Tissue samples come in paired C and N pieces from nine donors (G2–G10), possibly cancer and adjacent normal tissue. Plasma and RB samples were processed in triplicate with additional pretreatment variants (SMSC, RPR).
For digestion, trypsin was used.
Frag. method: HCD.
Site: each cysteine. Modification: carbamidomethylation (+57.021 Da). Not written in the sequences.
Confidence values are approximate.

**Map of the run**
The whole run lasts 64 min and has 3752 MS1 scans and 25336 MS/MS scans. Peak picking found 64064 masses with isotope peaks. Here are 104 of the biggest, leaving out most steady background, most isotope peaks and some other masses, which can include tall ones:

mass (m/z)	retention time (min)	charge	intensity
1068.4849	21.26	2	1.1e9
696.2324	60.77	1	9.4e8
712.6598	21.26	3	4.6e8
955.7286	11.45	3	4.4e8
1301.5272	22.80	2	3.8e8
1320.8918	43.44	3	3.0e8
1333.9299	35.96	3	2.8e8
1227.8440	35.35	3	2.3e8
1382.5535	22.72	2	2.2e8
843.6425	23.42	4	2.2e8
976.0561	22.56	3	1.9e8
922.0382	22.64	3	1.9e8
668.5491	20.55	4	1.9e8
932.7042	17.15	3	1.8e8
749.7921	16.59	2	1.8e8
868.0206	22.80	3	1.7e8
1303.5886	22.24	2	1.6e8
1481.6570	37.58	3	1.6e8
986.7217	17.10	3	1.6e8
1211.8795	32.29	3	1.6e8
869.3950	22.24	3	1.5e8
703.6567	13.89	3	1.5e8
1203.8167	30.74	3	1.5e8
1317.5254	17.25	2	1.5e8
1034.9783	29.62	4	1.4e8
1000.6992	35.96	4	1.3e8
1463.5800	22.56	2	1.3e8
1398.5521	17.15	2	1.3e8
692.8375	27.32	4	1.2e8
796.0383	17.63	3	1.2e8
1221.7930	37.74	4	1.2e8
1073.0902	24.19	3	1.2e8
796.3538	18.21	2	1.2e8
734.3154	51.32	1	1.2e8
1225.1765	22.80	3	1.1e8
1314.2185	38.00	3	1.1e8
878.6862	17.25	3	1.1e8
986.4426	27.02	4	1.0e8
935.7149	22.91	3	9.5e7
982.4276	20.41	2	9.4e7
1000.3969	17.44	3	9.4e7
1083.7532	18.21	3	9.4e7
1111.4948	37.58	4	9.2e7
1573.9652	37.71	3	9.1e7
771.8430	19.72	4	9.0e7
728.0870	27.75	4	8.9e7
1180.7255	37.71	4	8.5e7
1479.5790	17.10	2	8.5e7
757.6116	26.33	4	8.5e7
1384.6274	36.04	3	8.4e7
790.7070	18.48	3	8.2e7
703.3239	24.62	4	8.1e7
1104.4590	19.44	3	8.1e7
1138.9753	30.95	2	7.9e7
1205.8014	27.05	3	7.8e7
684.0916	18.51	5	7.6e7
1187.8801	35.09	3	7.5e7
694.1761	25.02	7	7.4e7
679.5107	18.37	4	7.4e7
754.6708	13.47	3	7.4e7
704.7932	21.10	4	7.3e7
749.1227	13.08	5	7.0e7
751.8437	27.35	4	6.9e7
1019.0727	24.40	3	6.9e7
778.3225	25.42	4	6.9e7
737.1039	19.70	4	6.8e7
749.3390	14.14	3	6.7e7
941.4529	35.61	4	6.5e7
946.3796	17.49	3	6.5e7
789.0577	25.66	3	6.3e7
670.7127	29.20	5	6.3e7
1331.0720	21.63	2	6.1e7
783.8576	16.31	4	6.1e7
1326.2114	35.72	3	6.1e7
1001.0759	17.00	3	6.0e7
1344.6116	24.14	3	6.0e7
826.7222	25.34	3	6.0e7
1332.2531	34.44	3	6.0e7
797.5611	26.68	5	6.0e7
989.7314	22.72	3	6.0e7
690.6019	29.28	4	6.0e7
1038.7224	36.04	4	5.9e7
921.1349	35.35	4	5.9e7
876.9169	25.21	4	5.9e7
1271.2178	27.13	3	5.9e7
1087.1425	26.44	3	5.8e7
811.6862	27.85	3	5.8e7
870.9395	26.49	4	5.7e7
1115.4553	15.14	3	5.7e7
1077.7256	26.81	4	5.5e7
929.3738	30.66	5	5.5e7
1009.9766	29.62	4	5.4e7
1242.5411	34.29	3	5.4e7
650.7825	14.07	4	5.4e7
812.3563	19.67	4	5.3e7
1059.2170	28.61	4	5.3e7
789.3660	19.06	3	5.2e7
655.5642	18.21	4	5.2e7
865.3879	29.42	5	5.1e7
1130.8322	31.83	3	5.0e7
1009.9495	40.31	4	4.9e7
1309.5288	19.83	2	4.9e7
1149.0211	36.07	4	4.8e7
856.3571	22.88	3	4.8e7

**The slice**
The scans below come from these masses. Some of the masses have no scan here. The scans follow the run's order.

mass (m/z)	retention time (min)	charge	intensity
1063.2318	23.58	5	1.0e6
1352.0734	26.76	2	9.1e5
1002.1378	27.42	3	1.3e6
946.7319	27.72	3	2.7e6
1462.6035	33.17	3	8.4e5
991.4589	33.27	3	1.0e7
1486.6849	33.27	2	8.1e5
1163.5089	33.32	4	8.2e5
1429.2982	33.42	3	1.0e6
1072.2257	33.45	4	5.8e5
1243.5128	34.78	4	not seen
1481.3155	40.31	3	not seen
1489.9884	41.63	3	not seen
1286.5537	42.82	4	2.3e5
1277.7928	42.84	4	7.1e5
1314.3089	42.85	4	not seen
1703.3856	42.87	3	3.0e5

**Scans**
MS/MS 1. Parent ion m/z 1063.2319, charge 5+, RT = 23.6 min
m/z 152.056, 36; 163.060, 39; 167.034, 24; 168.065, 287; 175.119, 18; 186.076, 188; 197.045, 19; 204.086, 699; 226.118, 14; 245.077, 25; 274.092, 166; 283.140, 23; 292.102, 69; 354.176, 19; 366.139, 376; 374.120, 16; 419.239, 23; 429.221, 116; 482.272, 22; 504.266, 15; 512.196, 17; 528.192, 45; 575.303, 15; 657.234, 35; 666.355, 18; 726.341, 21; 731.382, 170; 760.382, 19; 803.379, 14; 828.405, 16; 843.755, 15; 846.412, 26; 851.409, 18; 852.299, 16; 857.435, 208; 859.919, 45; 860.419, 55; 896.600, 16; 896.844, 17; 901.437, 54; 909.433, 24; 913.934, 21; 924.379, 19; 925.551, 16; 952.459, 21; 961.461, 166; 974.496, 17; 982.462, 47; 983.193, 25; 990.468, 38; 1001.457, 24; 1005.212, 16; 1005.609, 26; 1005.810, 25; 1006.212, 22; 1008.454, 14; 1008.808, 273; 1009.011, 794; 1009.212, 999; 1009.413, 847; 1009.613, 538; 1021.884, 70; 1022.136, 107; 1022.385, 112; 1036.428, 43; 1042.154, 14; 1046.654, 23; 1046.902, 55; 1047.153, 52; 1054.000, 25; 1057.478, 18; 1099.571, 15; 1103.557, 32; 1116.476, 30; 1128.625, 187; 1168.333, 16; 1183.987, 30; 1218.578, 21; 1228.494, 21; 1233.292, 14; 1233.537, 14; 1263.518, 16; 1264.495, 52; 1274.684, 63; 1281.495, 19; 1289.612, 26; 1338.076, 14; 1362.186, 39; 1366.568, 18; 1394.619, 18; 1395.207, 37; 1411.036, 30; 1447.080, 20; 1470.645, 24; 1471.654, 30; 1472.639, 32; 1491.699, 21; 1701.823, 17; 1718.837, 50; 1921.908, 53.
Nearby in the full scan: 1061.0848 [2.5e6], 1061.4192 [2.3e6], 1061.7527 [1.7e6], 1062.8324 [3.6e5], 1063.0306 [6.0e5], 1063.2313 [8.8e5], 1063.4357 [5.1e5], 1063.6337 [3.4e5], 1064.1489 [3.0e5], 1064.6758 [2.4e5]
Putative peptide: INTTADEKDPTNPFR with an N-glycan of about 3592 Da, composition not settled, taking the precursor as the M+1 isotope peak, probability 90%
Ion assignments: 204.086 [oxonium HexNAc], 366.139 [oxonium HexHexNAc], 168.065 [oxonium HexNAc-2H2O], 186.076 [oxonium HexNAc-H2O], 731.382 [y6], 274.092 [oxonium NeuAc-H2O], 961.461 [Y1²⁺], 292.102 [oxonium NeuAc], 860.419 [Y0²⁺ M+1], 1921.908 [Y1], 1718.837 [Y0], 859.919 [Y0²⁺], 528.192 [oxonium Hex2HexNAc], 657.234 [oxonium HexHexNAcNeuAc], 1103.557 [y9], 1289.612 [y11], 846.412 [y7], 419.239 [y3], 1218.578 [y10], 1491.699 [y13], 175.119 [y1], 974.496 [y8], 512.196 [oxonium HexHexNAcFuc], 828.405 [y7-H2O], 803.379 [y14²⁺]

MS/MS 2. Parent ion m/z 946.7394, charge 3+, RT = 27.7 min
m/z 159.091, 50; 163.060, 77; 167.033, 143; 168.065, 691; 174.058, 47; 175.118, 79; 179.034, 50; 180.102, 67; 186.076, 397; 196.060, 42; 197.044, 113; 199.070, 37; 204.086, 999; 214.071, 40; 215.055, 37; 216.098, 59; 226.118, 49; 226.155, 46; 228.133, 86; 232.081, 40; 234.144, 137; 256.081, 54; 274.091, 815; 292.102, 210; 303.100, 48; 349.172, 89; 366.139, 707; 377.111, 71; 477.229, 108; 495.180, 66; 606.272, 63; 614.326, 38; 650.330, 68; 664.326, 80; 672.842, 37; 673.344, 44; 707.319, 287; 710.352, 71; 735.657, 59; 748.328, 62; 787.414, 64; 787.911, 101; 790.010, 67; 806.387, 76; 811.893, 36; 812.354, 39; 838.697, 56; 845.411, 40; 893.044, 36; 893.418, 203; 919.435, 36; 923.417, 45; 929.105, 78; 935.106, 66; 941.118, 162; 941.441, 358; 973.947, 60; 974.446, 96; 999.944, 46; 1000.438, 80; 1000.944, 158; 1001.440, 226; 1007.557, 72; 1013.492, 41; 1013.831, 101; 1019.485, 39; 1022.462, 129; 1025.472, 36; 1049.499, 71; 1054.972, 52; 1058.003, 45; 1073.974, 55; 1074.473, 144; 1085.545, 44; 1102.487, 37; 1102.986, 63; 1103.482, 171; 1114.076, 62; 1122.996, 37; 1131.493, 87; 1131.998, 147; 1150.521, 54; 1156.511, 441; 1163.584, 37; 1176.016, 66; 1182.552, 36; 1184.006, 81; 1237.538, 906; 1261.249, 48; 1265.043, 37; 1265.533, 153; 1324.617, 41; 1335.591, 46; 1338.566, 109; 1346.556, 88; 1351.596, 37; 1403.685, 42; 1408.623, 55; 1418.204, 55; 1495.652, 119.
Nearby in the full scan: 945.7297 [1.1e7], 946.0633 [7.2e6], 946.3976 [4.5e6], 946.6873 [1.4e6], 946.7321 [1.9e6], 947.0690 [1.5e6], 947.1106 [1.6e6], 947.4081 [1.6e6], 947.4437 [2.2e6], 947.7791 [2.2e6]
Putative peptide: VQWKVDNALQS[Phospho]GNS[Phospho]QESVTEQDSK as its M+1 isotope, probability 90%
Ion assignments: 707.319 [y6], 893.418 [y8], 1131.998 [b20-H3PO4²⁺], 234.144 [y2], 1022.462 [y9], 477.229 [y4], 349.172 [y3], 228.133 [b2], 806.387 [y7], 606.272 [y5], 1150.521 [y10], 159.091 [Imm-W]

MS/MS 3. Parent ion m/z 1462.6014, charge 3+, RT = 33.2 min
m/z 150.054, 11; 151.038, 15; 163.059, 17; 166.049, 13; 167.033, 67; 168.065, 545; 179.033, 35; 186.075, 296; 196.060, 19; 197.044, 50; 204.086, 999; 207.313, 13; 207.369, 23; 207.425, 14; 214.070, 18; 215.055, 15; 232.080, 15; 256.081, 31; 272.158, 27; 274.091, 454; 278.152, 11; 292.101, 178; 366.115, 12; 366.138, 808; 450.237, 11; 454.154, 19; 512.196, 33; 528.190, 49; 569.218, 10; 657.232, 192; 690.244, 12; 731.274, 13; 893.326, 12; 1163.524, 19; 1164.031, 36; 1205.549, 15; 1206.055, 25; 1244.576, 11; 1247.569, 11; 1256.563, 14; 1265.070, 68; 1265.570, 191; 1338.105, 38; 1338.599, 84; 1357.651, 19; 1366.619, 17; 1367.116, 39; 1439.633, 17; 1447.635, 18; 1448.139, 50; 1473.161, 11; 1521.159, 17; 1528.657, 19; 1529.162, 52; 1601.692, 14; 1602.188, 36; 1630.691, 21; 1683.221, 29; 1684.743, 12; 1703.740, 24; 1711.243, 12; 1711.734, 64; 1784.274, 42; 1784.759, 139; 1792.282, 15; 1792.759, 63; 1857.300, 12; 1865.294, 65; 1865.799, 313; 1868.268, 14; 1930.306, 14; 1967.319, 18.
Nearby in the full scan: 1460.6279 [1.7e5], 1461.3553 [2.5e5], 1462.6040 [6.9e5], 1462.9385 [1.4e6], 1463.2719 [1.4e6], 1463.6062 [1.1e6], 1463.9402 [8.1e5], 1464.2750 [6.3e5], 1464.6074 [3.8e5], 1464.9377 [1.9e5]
Putative peptide: SALLEFACTHNLGN[Glycan:HexNAc4Hex5Fuc1NeuAc1]CSTTAMK, probability 90%
Ion assignments: 204.086 [oxonium HexNAc], 366.138 [oxonium HexHexNAc], 168.065 [oxonium HexNAc-2H2O], 274.091 [oxonium NeuAc-H2O], 186.075 [oxonium HexNAc-H2O], 657.232 [oxonium HexHexNAcNeuAc], 1265.570 [Y1²⁺ M+1], 292.101 [oxonium NeuAc], 1338.599 [Y1+Fuc²⁺ M+1], 1265.070 [Y1²⁺], 1529.162 [Y4²⁺ M+1], 1448.139 [Y3²⁺ M+1], 528.190 [oxonium Hex2HexNAc], 1367.116 [Y2²⁺ M+1], 1338.105 [Y1+Fuc²⁺], 1164.031 [Y0²⁺ M+1], 512.196 [oxonium HexHexNAcFuc], 272.158 [b3], 1357.651 [b12], 1163.524 [Y0²⁺], 1528.657 [Y4²⁺], 1447.635 [Y3²⁺], 1366.619 [Y2²⁺], 1439.633 [Y2+Fuc²⁺], 450.237 [y4], 1244.576 [b11], 278.152 [y2]

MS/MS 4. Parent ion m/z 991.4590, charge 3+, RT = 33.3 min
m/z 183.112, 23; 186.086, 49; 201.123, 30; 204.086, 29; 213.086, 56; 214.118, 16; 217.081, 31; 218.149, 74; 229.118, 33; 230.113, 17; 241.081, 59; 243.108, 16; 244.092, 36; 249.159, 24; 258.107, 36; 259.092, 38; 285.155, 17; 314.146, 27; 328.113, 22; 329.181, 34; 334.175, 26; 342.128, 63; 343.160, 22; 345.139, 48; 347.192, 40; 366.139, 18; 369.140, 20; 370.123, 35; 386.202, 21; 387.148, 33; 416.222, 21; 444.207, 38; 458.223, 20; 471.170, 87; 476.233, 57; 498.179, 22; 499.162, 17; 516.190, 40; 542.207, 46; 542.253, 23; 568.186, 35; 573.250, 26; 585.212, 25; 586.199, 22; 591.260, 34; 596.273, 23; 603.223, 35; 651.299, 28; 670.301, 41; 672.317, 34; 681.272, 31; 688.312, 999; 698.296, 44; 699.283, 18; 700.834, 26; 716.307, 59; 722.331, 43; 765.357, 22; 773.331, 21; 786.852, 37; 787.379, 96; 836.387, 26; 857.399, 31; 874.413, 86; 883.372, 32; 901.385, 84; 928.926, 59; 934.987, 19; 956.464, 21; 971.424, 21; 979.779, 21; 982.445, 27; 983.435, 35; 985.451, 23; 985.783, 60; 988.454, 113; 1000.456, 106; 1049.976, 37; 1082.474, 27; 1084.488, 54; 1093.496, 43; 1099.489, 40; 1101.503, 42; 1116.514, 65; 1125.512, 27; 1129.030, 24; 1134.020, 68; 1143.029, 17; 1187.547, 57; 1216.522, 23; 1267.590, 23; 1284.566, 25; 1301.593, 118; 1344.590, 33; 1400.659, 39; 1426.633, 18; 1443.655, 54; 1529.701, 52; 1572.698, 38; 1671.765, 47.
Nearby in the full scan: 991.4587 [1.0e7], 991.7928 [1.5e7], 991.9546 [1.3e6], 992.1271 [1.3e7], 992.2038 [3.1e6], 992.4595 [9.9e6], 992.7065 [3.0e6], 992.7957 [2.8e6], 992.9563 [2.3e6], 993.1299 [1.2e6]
Putative peptide: QEEESLGQVTDQVEVNAQNSVPDEEAK, probability 99%
Ion assignments: 688.312 [y6], 1301.593 [y12], 988.454 [y9], 1000.456 [b9], 787.379 [y7], 471.170 [internal-PDEE], 874.413 [y8], 901.385 [b8], 218.149 [y2], 1116.514 [y10], 342.128 [internal-PDE], 985.783 [precursor-NH3³⁺], 716.307 [b6], 241.081 [b2-NH3], 476.233 [y4], 1187.547 [y11], 213.086 [internal-PD], 1443.655 [b13], 1529.701 [y14], 186.086 [internal-GQ], 345.139 [internal-TDQ], 1671.765 [b15], 542.207 [internal-PDEEA], 698.296 [b6-H2O], 1101.503 [b10], 670.301 [y6-H2O], 516.190 [b4], 347.192 [y3], 1099.489 [y10-NH3], 1400.659 [y13], 259.092 [internal-EE], 444.207 [internal-QVTD], 1572.698 [b14], 244.092 [internal-DQ], 258.107 [b2], 983.435 [b9-NH3], 370.123 [b3-NH3], 603.223 [b5], 591.260 [y5], 329.181 [y3-H2O], 1344.590 [b12], 387.148 [b3], 229.118 [internal-VE], 883.372 [b8-H2O], 217.081 [internal-ES], 201.123 [y2-NH3], 651.299 [y12²⁺], 314.146 [internal-NAQ], 982.445 [b9-H2O], 573.250 [y5-H2O], 700.834 [y13²⁺], 1284.566 [y12-NH3], 585.212 [b5-H2O], 1129.030 [y21²⁺], 1216.522 [b11], 985.451 [precursor-H2O³⁺], 765.357 [y14²⁺], 498.179 [b4-H2O], 586.199 [b5-NH3], 343.160 [internal-DQV], 773.331 [b7], 386.202 [internal-SLGQ], 971.424 [y9-NH3], 369.140 [b3-H2O], 458.223 [y4-H2O], 1426.633 [b13-NH3], 699.283 [b6-NH3], 285.155 [internal-GQV], 230.113 [a2], 499.162 [b4-NH3], 214.118 [internal-VN], 243.108 [internal-QN]

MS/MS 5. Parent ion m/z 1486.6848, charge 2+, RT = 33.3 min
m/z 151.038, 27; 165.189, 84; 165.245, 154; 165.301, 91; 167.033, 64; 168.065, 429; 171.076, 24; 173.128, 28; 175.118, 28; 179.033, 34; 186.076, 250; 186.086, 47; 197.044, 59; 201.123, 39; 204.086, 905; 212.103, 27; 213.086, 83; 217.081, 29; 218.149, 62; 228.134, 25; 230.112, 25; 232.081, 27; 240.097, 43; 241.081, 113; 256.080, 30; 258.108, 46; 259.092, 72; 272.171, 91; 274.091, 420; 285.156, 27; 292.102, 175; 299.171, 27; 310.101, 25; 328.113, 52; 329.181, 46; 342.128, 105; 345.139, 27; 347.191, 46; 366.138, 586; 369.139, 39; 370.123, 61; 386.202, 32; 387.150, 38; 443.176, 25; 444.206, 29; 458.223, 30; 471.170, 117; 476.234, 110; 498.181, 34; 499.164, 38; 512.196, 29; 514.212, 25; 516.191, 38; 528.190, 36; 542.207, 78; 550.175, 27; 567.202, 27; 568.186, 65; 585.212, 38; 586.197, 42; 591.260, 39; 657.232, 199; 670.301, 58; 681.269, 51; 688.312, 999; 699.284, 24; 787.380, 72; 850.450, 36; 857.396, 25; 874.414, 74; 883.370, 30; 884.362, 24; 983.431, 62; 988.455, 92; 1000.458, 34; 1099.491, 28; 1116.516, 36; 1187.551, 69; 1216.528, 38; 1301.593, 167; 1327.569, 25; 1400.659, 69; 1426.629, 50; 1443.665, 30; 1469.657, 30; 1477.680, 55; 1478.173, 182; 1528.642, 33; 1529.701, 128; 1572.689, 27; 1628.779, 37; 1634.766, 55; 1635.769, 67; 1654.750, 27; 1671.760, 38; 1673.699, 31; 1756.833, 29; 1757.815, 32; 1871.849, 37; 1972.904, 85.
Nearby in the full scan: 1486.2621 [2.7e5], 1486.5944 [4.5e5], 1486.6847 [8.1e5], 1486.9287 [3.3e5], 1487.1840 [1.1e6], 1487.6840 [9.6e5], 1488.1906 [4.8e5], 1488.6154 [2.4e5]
The same neutral mass as scan 4, in a different charge state and at about the same time. Shared peaks include that scan's y7, y8, y9, y10, y11, y12, y13 and y14.
Putative peptide: QEEESLGQVTDQVEVNAQNSVPDEEAK, probability 99%
Ion assignments: 688.312 [y6], 1478.173 [precursor-NH3²⁺], 1301.593 [y12], 1529.701 [y14], 471.170 [internal-PDEE], 241.081 [b2-NH3], 476.234 [y4], 342.128 [internal-PDE], 988.455 [y9], 1972.904 [y18], 213.086 [internal-PD], 542.207 [internal-PDEEA], 874.414 [y8], 259.092 [internal-EE], 787.380 [y7], 1187.551 [y11], 1400.659 [y13], 218.149 [y2], 983.431 [b9-NH3], 370.123 [b3-NH3], 670.301 [y6-H2O], 1477.680 [precursor-H2O²⁺], 1426.629 [b13-NH3], 186.086 [internal-GQ], 347.191 [y3], 329.181 [y3-H2O], 258.108 [b2], 240.097 [b2-H2O], 586.197 [b5-NH3], 201.123 [y2-NH3], 591.260 [y5], 369.139 [b3-H2O], 387.150 [b3], 1671.760 [b15], 1216.528 [b11], 499.164 [b4-NH3], 516.191 [b4], 585.212 [b5-H2O], 1628.779 [y15], 1871.849 [y17], 1116.516 [y10], 1000.458 [b9], 498.181 [b4-H2O], 386.202 [internal-SLGQ], 458.223 [y4-H2O], 883.370 [b8-H2O], 1443.665 [b13], 444.206 [internal-QVTD], 217.081 [internal-ES], 1756.833 [y16], 1099.491 [y10-NH3], 299.171 [internal-LGQ], 285.156 [internal-GQV], 1654.750 [b15-NH3], 345.139 [internal-TDQ], 1572.689 [b14], 1327.569 [b12-NH3], 228.134 [internal-QV], 230.112 [a2], 699.284 [b6-NH3], 884.362 [b8-NH3]

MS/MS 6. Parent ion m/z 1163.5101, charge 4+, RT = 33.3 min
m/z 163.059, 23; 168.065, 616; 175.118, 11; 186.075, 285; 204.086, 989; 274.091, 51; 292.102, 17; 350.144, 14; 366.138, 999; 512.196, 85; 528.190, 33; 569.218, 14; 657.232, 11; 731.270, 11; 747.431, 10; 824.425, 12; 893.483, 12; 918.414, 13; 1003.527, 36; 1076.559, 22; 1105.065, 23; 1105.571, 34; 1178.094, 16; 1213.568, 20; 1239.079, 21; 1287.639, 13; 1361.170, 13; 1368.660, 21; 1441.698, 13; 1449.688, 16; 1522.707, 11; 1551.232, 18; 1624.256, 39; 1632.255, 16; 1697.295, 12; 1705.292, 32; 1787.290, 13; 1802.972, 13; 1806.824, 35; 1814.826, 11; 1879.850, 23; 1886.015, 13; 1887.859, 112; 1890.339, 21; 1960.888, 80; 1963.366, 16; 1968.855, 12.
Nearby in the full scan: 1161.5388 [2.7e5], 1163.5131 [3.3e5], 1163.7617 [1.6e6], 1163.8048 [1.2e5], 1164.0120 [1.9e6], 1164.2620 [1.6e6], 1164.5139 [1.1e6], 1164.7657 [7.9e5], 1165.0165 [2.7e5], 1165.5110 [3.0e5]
Putative peptide: not identified

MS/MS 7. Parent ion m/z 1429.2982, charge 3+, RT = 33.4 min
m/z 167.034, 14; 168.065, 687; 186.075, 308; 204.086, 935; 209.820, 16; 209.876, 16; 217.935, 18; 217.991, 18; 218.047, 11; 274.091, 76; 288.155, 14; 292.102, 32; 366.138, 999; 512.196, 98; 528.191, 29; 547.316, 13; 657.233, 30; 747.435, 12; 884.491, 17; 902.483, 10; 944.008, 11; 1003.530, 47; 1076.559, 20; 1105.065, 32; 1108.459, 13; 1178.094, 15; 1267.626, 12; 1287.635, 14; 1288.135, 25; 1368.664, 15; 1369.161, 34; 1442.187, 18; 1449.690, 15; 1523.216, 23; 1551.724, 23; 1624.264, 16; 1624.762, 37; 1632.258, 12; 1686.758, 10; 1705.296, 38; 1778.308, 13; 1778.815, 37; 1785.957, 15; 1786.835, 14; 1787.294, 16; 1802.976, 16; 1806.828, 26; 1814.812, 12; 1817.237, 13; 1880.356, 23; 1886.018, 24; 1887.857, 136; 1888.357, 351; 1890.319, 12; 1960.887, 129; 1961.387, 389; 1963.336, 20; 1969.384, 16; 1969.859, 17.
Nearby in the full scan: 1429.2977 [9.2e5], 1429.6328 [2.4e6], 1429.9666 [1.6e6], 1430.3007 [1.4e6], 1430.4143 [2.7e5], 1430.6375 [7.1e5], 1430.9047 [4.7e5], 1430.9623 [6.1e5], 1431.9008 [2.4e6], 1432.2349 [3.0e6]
Putative peptide: SVTLQIYNHSLTLSAR, glycosylated (about 2483 Da of glycan, composition uncertain), probability 90%
Ion assignments: 366.138 [oxonium HexHexNAc], 204.086 [oxonium HexNAc], 168.065 [oxonium HexNAc-2H2O], 186.075 [oxonium HexNAc-H2O], 512.196 [oxonium HexHexNAcFuc], 1003.530 [Y1²⁺], 1105.065 [Y2²⁺], 528.191 [oxonium Hex2HexNAc], 1076.559 [Y1+Fuc²⁺], 884.491 [y8], 1802.976 [Y0], 1178.094 [Y2+Fuc²⁺], 288.155 [b3], 547.316 [y5], 747.435 [y7]

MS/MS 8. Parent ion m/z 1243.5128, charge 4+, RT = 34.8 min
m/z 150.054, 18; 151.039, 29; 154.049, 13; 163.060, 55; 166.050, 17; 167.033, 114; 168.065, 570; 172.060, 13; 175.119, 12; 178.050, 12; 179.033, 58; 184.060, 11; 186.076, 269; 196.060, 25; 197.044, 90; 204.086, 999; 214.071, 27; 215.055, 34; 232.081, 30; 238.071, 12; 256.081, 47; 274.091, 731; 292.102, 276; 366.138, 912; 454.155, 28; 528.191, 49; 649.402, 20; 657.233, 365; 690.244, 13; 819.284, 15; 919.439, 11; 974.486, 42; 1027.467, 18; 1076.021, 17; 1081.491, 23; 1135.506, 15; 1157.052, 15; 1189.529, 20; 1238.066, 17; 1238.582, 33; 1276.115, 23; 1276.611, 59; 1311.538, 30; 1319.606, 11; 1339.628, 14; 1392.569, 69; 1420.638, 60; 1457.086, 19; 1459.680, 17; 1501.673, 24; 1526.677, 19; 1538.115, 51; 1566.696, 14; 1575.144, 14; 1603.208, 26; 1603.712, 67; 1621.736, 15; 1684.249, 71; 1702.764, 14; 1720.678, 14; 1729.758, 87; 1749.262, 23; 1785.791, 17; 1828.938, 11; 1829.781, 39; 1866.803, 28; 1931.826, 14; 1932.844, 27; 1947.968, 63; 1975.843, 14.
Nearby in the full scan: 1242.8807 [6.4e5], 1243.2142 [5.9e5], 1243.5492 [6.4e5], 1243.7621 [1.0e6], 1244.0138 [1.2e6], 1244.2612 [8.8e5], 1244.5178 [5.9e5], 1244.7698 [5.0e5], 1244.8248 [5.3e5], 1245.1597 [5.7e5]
Putative peptide: no confident match

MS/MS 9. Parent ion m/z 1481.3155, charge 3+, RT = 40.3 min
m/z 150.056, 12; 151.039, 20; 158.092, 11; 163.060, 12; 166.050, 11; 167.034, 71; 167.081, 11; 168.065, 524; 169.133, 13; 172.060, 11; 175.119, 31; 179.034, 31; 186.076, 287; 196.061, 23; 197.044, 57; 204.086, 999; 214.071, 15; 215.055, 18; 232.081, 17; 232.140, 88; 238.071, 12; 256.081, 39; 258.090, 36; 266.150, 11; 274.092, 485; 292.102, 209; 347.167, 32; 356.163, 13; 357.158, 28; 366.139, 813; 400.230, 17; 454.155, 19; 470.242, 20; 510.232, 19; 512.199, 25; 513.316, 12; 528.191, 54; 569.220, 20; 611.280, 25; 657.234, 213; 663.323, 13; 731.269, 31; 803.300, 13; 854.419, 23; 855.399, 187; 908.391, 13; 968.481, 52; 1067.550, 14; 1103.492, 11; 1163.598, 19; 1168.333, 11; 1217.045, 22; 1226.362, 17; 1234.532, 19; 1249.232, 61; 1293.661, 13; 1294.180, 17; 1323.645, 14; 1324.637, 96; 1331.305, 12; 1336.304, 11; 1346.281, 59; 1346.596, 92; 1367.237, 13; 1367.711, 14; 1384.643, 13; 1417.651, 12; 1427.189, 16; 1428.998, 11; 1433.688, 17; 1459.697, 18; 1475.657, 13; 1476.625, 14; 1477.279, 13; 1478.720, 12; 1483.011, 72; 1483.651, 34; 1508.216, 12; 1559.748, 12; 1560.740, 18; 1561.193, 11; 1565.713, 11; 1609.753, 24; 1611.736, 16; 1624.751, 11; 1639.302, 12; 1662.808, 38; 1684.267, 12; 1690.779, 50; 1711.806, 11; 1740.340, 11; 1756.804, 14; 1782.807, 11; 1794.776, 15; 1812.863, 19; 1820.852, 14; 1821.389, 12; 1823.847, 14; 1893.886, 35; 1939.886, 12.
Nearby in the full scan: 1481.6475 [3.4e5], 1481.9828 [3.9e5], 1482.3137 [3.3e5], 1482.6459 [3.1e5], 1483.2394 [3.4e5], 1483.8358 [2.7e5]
Putative peptide: QMLCTCLGNGVSCQETAVTQTYGGNSNGEPCVLPFTYN[Deamidated]GR, probability 90%
Ion assignments: 855.399 [y7], 1324.637 [y11], 232.140 [y2], 968.481 [y8], 347.167 [y3], 175.119 [y1], 611.280 [y5], 1217.045 [y22²⁺], 510.232 [y4], 1234.532 [b11], 1067.550 [y9], 356.163 [b3-NH3], 1475.657 [precursor-NH3³⁺], 1939.886 [y18], 158.092 [y1-NH3], 1561.193 [y28²⁺], 1624.751 [y14]

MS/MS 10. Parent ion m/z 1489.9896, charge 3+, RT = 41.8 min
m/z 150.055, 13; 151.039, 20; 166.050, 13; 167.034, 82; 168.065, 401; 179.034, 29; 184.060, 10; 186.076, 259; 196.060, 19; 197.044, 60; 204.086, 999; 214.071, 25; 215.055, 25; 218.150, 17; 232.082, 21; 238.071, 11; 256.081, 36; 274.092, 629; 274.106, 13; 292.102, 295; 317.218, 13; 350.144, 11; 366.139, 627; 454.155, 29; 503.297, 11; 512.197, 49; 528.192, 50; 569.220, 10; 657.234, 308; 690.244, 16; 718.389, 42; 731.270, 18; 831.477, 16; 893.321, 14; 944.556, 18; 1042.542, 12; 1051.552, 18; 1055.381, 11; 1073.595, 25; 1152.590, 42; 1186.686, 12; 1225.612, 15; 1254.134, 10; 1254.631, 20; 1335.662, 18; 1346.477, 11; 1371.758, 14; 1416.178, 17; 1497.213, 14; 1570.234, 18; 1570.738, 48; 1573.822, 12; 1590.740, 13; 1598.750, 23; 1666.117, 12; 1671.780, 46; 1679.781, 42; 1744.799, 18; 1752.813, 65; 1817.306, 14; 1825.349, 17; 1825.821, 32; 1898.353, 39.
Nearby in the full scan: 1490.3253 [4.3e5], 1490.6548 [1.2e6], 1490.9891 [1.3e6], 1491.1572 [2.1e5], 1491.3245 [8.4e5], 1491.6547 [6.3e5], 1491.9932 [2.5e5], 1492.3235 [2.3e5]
Putative peptide: VLSNNSDANLELINTWVAK carrying about 2367 Da of N-glycan of unsettled composition, probability 90%
Ion assignments: 204.086 [oxonium HexNAc], 274.092 [oxonium NeuAc-H2O], 366.139 [oxonium HexHexNAc], 168.065 [oxonium HexNAc-2H2O], 657.234 [oxonium HexHexNAcNeuAc], 292.102 [oxonium NeuAc], 186.076 [oxonium HexNAc-H2O], 528.192 [oxonium Hex2HexNAc], 1152.590 [Y1²⁺], 718.389 [y6], 1073.595 [y9], 1254.631 [Y2²⁺ M+1], 944.556 [y8], 1416.178 [Y4²⁺], 218.150 [y2], 831.477 [y7], 1497.213 [Y5²⁺], 1371.758 [y12], 317.218 [y3], 1573.822 [y14], 1186.686 [y10], 503.297 [y4], 1254.134 [Y2²⁺]

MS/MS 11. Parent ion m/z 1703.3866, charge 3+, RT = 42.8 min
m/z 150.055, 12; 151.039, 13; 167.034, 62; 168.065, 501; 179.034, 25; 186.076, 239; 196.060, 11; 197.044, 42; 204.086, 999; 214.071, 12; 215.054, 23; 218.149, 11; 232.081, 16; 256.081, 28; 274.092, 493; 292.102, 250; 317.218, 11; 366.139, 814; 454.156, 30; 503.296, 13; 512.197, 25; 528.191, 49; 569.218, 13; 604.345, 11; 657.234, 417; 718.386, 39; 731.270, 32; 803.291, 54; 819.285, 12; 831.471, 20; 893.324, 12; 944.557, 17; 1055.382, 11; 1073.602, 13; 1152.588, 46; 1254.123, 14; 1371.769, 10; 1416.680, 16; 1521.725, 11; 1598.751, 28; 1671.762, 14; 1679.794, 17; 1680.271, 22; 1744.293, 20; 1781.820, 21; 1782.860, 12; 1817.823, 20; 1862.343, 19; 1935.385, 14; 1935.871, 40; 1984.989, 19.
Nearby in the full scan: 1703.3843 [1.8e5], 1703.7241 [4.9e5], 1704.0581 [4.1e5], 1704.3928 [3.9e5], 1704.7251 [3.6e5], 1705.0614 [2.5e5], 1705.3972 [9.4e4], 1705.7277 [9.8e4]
Putative peptide: VLSN[Glycan:HexNAc5Hex6Fuc1NeuAc3]NSDANLELINTWVAK, probability 90%
Ion assignments: 204.086 [oxonium HexNAc], 366.139 [oxonium HexHexNAc], 168.065 [oxonium HexNAc-2H2O], 274.092 [oxonium NeuAc-H2O], 657.234 [oxonium HexHexNAcNeuAc], 292.102 [oxonium NeuAc], 186.076 [oxonium HexNAc-H2O], 528.191 [oxonium Hex2HexNAc], 1152.588 [Y1²⁺], 718.386 [y6], 512.197 [oxonium HexHexNAcFuc], 831.471 [y7], 1984.989 [y18-NH3], 944.557 [y8], 1254.123 [Y2²⁺], 503.296 [y4], 1073.602 [y9], 218.149 [y2], 317.218 [y3], 604.345 [y5], 1371.769 [y12]

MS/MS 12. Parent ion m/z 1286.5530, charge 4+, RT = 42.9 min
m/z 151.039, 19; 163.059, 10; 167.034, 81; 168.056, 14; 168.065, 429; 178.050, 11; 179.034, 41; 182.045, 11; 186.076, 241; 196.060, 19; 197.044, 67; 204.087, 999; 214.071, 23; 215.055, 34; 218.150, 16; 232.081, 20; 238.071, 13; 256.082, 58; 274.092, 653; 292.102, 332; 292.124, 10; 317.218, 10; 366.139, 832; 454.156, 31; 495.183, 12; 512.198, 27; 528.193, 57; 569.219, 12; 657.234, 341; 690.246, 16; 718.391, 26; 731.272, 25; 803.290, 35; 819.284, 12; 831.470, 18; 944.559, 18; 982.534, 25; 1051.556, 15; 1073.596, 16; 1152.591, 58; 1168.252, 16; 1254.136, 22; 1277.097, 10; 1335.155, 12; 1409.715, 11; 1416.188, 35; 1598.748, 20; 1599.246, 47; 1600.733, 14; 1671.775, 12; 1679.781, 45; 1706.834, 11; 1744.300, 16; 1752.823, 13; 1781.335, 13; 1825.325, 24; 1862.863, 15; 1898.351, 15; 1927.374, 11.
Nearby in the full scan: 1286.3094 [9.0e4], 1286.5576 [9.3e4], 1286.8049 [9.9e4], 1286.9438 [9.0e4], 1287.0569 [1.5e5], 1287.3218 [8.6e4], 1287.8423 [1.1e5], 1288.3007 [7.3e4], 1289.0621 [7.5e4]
Putative peptide: VLSN[Glycan:HexNAc5Hex8Fuc1NeuAc2]NSDANLELINTWVAK as its M+2 isotope, probability 90%
Ion assignments: 204.087 [oxonium HexNAc], 366.139 [oxonium HexHexNAc], 274.092 [oxonium NeuAc-H2O], 168.065 [oxonium HexNAc-2H2O], 657.234 [oxonium HexHexNAcNeuAc], 292.102 [oxonium NeuAc], 186.076 [oxonium HexNAc-H2O], 1152.591 [Y1²⁺], 528.193 [oxonium Hex2HexNAc], 1416.188 [Y4²⁺], 512.198 [oxonium HexHexNAcFuc], 718.391 [y6], 1254.136 [Y2²⁺], 831.470 [y7], 944.559 [y8], 1073.596 [y9], 218.150 [y2], 1335.155 [Y3²⁺], 317.218 [y3]

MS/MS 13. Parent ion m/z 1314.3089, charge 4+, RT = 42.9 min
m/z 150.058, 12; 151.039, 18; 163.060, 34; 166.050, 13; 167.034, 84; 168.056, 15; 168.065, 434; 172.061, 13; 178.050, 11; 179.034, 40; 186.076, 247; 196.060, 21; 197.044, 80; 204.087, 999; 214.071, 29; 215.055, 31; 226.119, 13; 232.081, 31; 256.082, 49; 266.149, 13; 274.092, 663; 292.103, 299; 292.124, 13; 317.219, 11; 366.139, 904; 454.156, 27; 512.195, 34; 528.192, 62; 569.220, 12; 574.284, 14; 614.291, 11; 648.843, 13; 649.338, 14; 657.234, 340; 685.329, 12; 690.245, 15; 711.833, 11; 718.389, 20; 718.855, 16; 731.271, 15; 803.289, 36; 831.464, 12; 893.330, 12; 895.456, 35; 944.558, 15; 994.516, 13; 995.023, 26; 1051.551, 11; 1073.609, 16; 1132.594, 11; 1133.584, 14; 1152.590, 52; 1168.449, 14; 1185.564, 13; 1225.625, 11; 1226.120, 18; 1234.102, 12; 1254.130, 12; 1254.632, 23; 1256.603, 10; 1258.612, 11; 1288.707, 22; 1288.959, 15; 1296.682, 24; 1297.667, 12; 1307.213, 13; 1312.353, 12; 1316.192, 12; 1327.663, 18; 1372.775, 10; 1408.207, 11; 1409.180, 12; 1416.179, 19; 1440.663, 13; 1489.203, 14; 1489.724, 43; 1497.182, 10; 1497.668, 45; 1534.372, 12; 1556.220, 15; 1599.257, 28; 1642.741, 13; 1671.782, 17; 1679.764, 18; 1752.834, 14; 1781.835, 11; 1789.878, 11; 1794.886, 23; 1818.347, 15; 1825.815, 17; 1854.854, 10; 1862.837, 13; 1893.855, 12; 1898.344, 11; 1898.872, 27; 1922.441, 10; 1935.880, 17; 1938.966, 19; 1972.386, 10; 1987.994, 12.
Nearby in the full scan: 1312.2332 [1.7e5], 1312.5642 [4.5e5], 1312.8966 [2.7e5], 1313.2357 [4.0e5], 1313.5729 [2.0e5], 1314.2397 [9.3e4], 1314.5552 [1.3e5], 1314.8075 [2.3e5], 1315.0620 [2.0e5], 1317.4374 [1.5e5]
Putative peptide: VLSNNSDANLELINTWVAK with an N-glycan of about 3153 Da, composition not settled, probability 90%
Ion assignments: 204.087 [oxonium HexNAc], 366.139 [oxonium HexHexNAc], 274.092 [oxonium NeuAc-H2O], 168.065 [oxonium HexNAc-2H2O], 657.234 [oxonium HexHexNAcNeuAc], 292.103 [oxonium NeuAc], 186.076 [oxonium HexNAc-H2O], 528.192 [oxonium Hex2HexNAc], 1152.590 [Y1²⁺], 512.195 [oxonium HexHexNAcFuc], 1254.632 [Y2²⁺ M+1], 718.389 [y6], 1416.179 [Y4²⁺], 1226.120 [Y1+Fuc²⁺ M+1], 1073.609 [y9], 944.558 [y8], 1254.130 [Y2²⁺], 317.219 [y3], 1225.625 [Y1+Fuc²⁺]

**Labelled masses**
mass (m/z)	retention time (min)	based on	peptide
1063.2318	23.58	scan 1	INTTADEKDPTNPFR, glycosylated (about 3592 Da of glycan, composition uncertain), taking the precursor as the M+1 isotope peak
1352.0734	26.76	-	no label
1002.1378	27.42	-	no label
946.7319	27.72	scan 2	VQWKVDNALQS[Phospho]GNS[Phospho]QESVTEQDSK as its M+1 isotope
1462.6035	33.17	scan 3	SALLEFACTHNLGN[Glycan:HexNAc4Hex5Fuc1NeuAc1]CSTTAMK
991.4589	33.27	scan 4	QEEESLGQVTDQVEVNAQNSVPDEEAK
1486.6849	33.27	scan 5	QEEESLGQVTDQVEVNAQNSVPDEEAK
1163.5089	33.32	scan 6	no label
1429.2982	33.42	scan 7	SVTLQIYNHSLTLSAR, glycosylated (about 2483 Da of glycan, composition uncertain)
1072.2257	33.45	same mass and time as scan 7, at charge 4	SVTLQIYNHSLTLSAR, glycosylated (about 2483 Da of glycan, composition uncertain)
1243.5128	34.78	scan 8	no label
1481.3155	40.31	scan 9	QMLCTCLGNGVSCQETAVTQTYGGNSNGEPCVLPFTYN[Deamidated]GR
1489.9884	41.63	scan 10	VLSNNSDANLELINTWVAK, glycosylated (about 2367 Da of glycan, composition uncertain)
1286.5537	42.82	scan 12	VLSN[Glycan:HexNAc5Hex8Fuc1NeuAc2]NSDANLELINTWVAK as its M+2 isotope
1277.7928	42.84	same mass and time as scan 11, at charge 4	VLSN[Glycan:HexNAc5Hex6Fuc1NeuAc3]NSDANLELINTWVAK
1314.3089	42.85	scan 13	VLSNNSDANLELINTWVAK carrying about 3153 Da of N-glycan of unsettled composition
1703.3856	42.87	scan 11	VLSN[Glycan:HexNAc5Hex6Fuc1NeuAc3]NSDANLELINTWVAK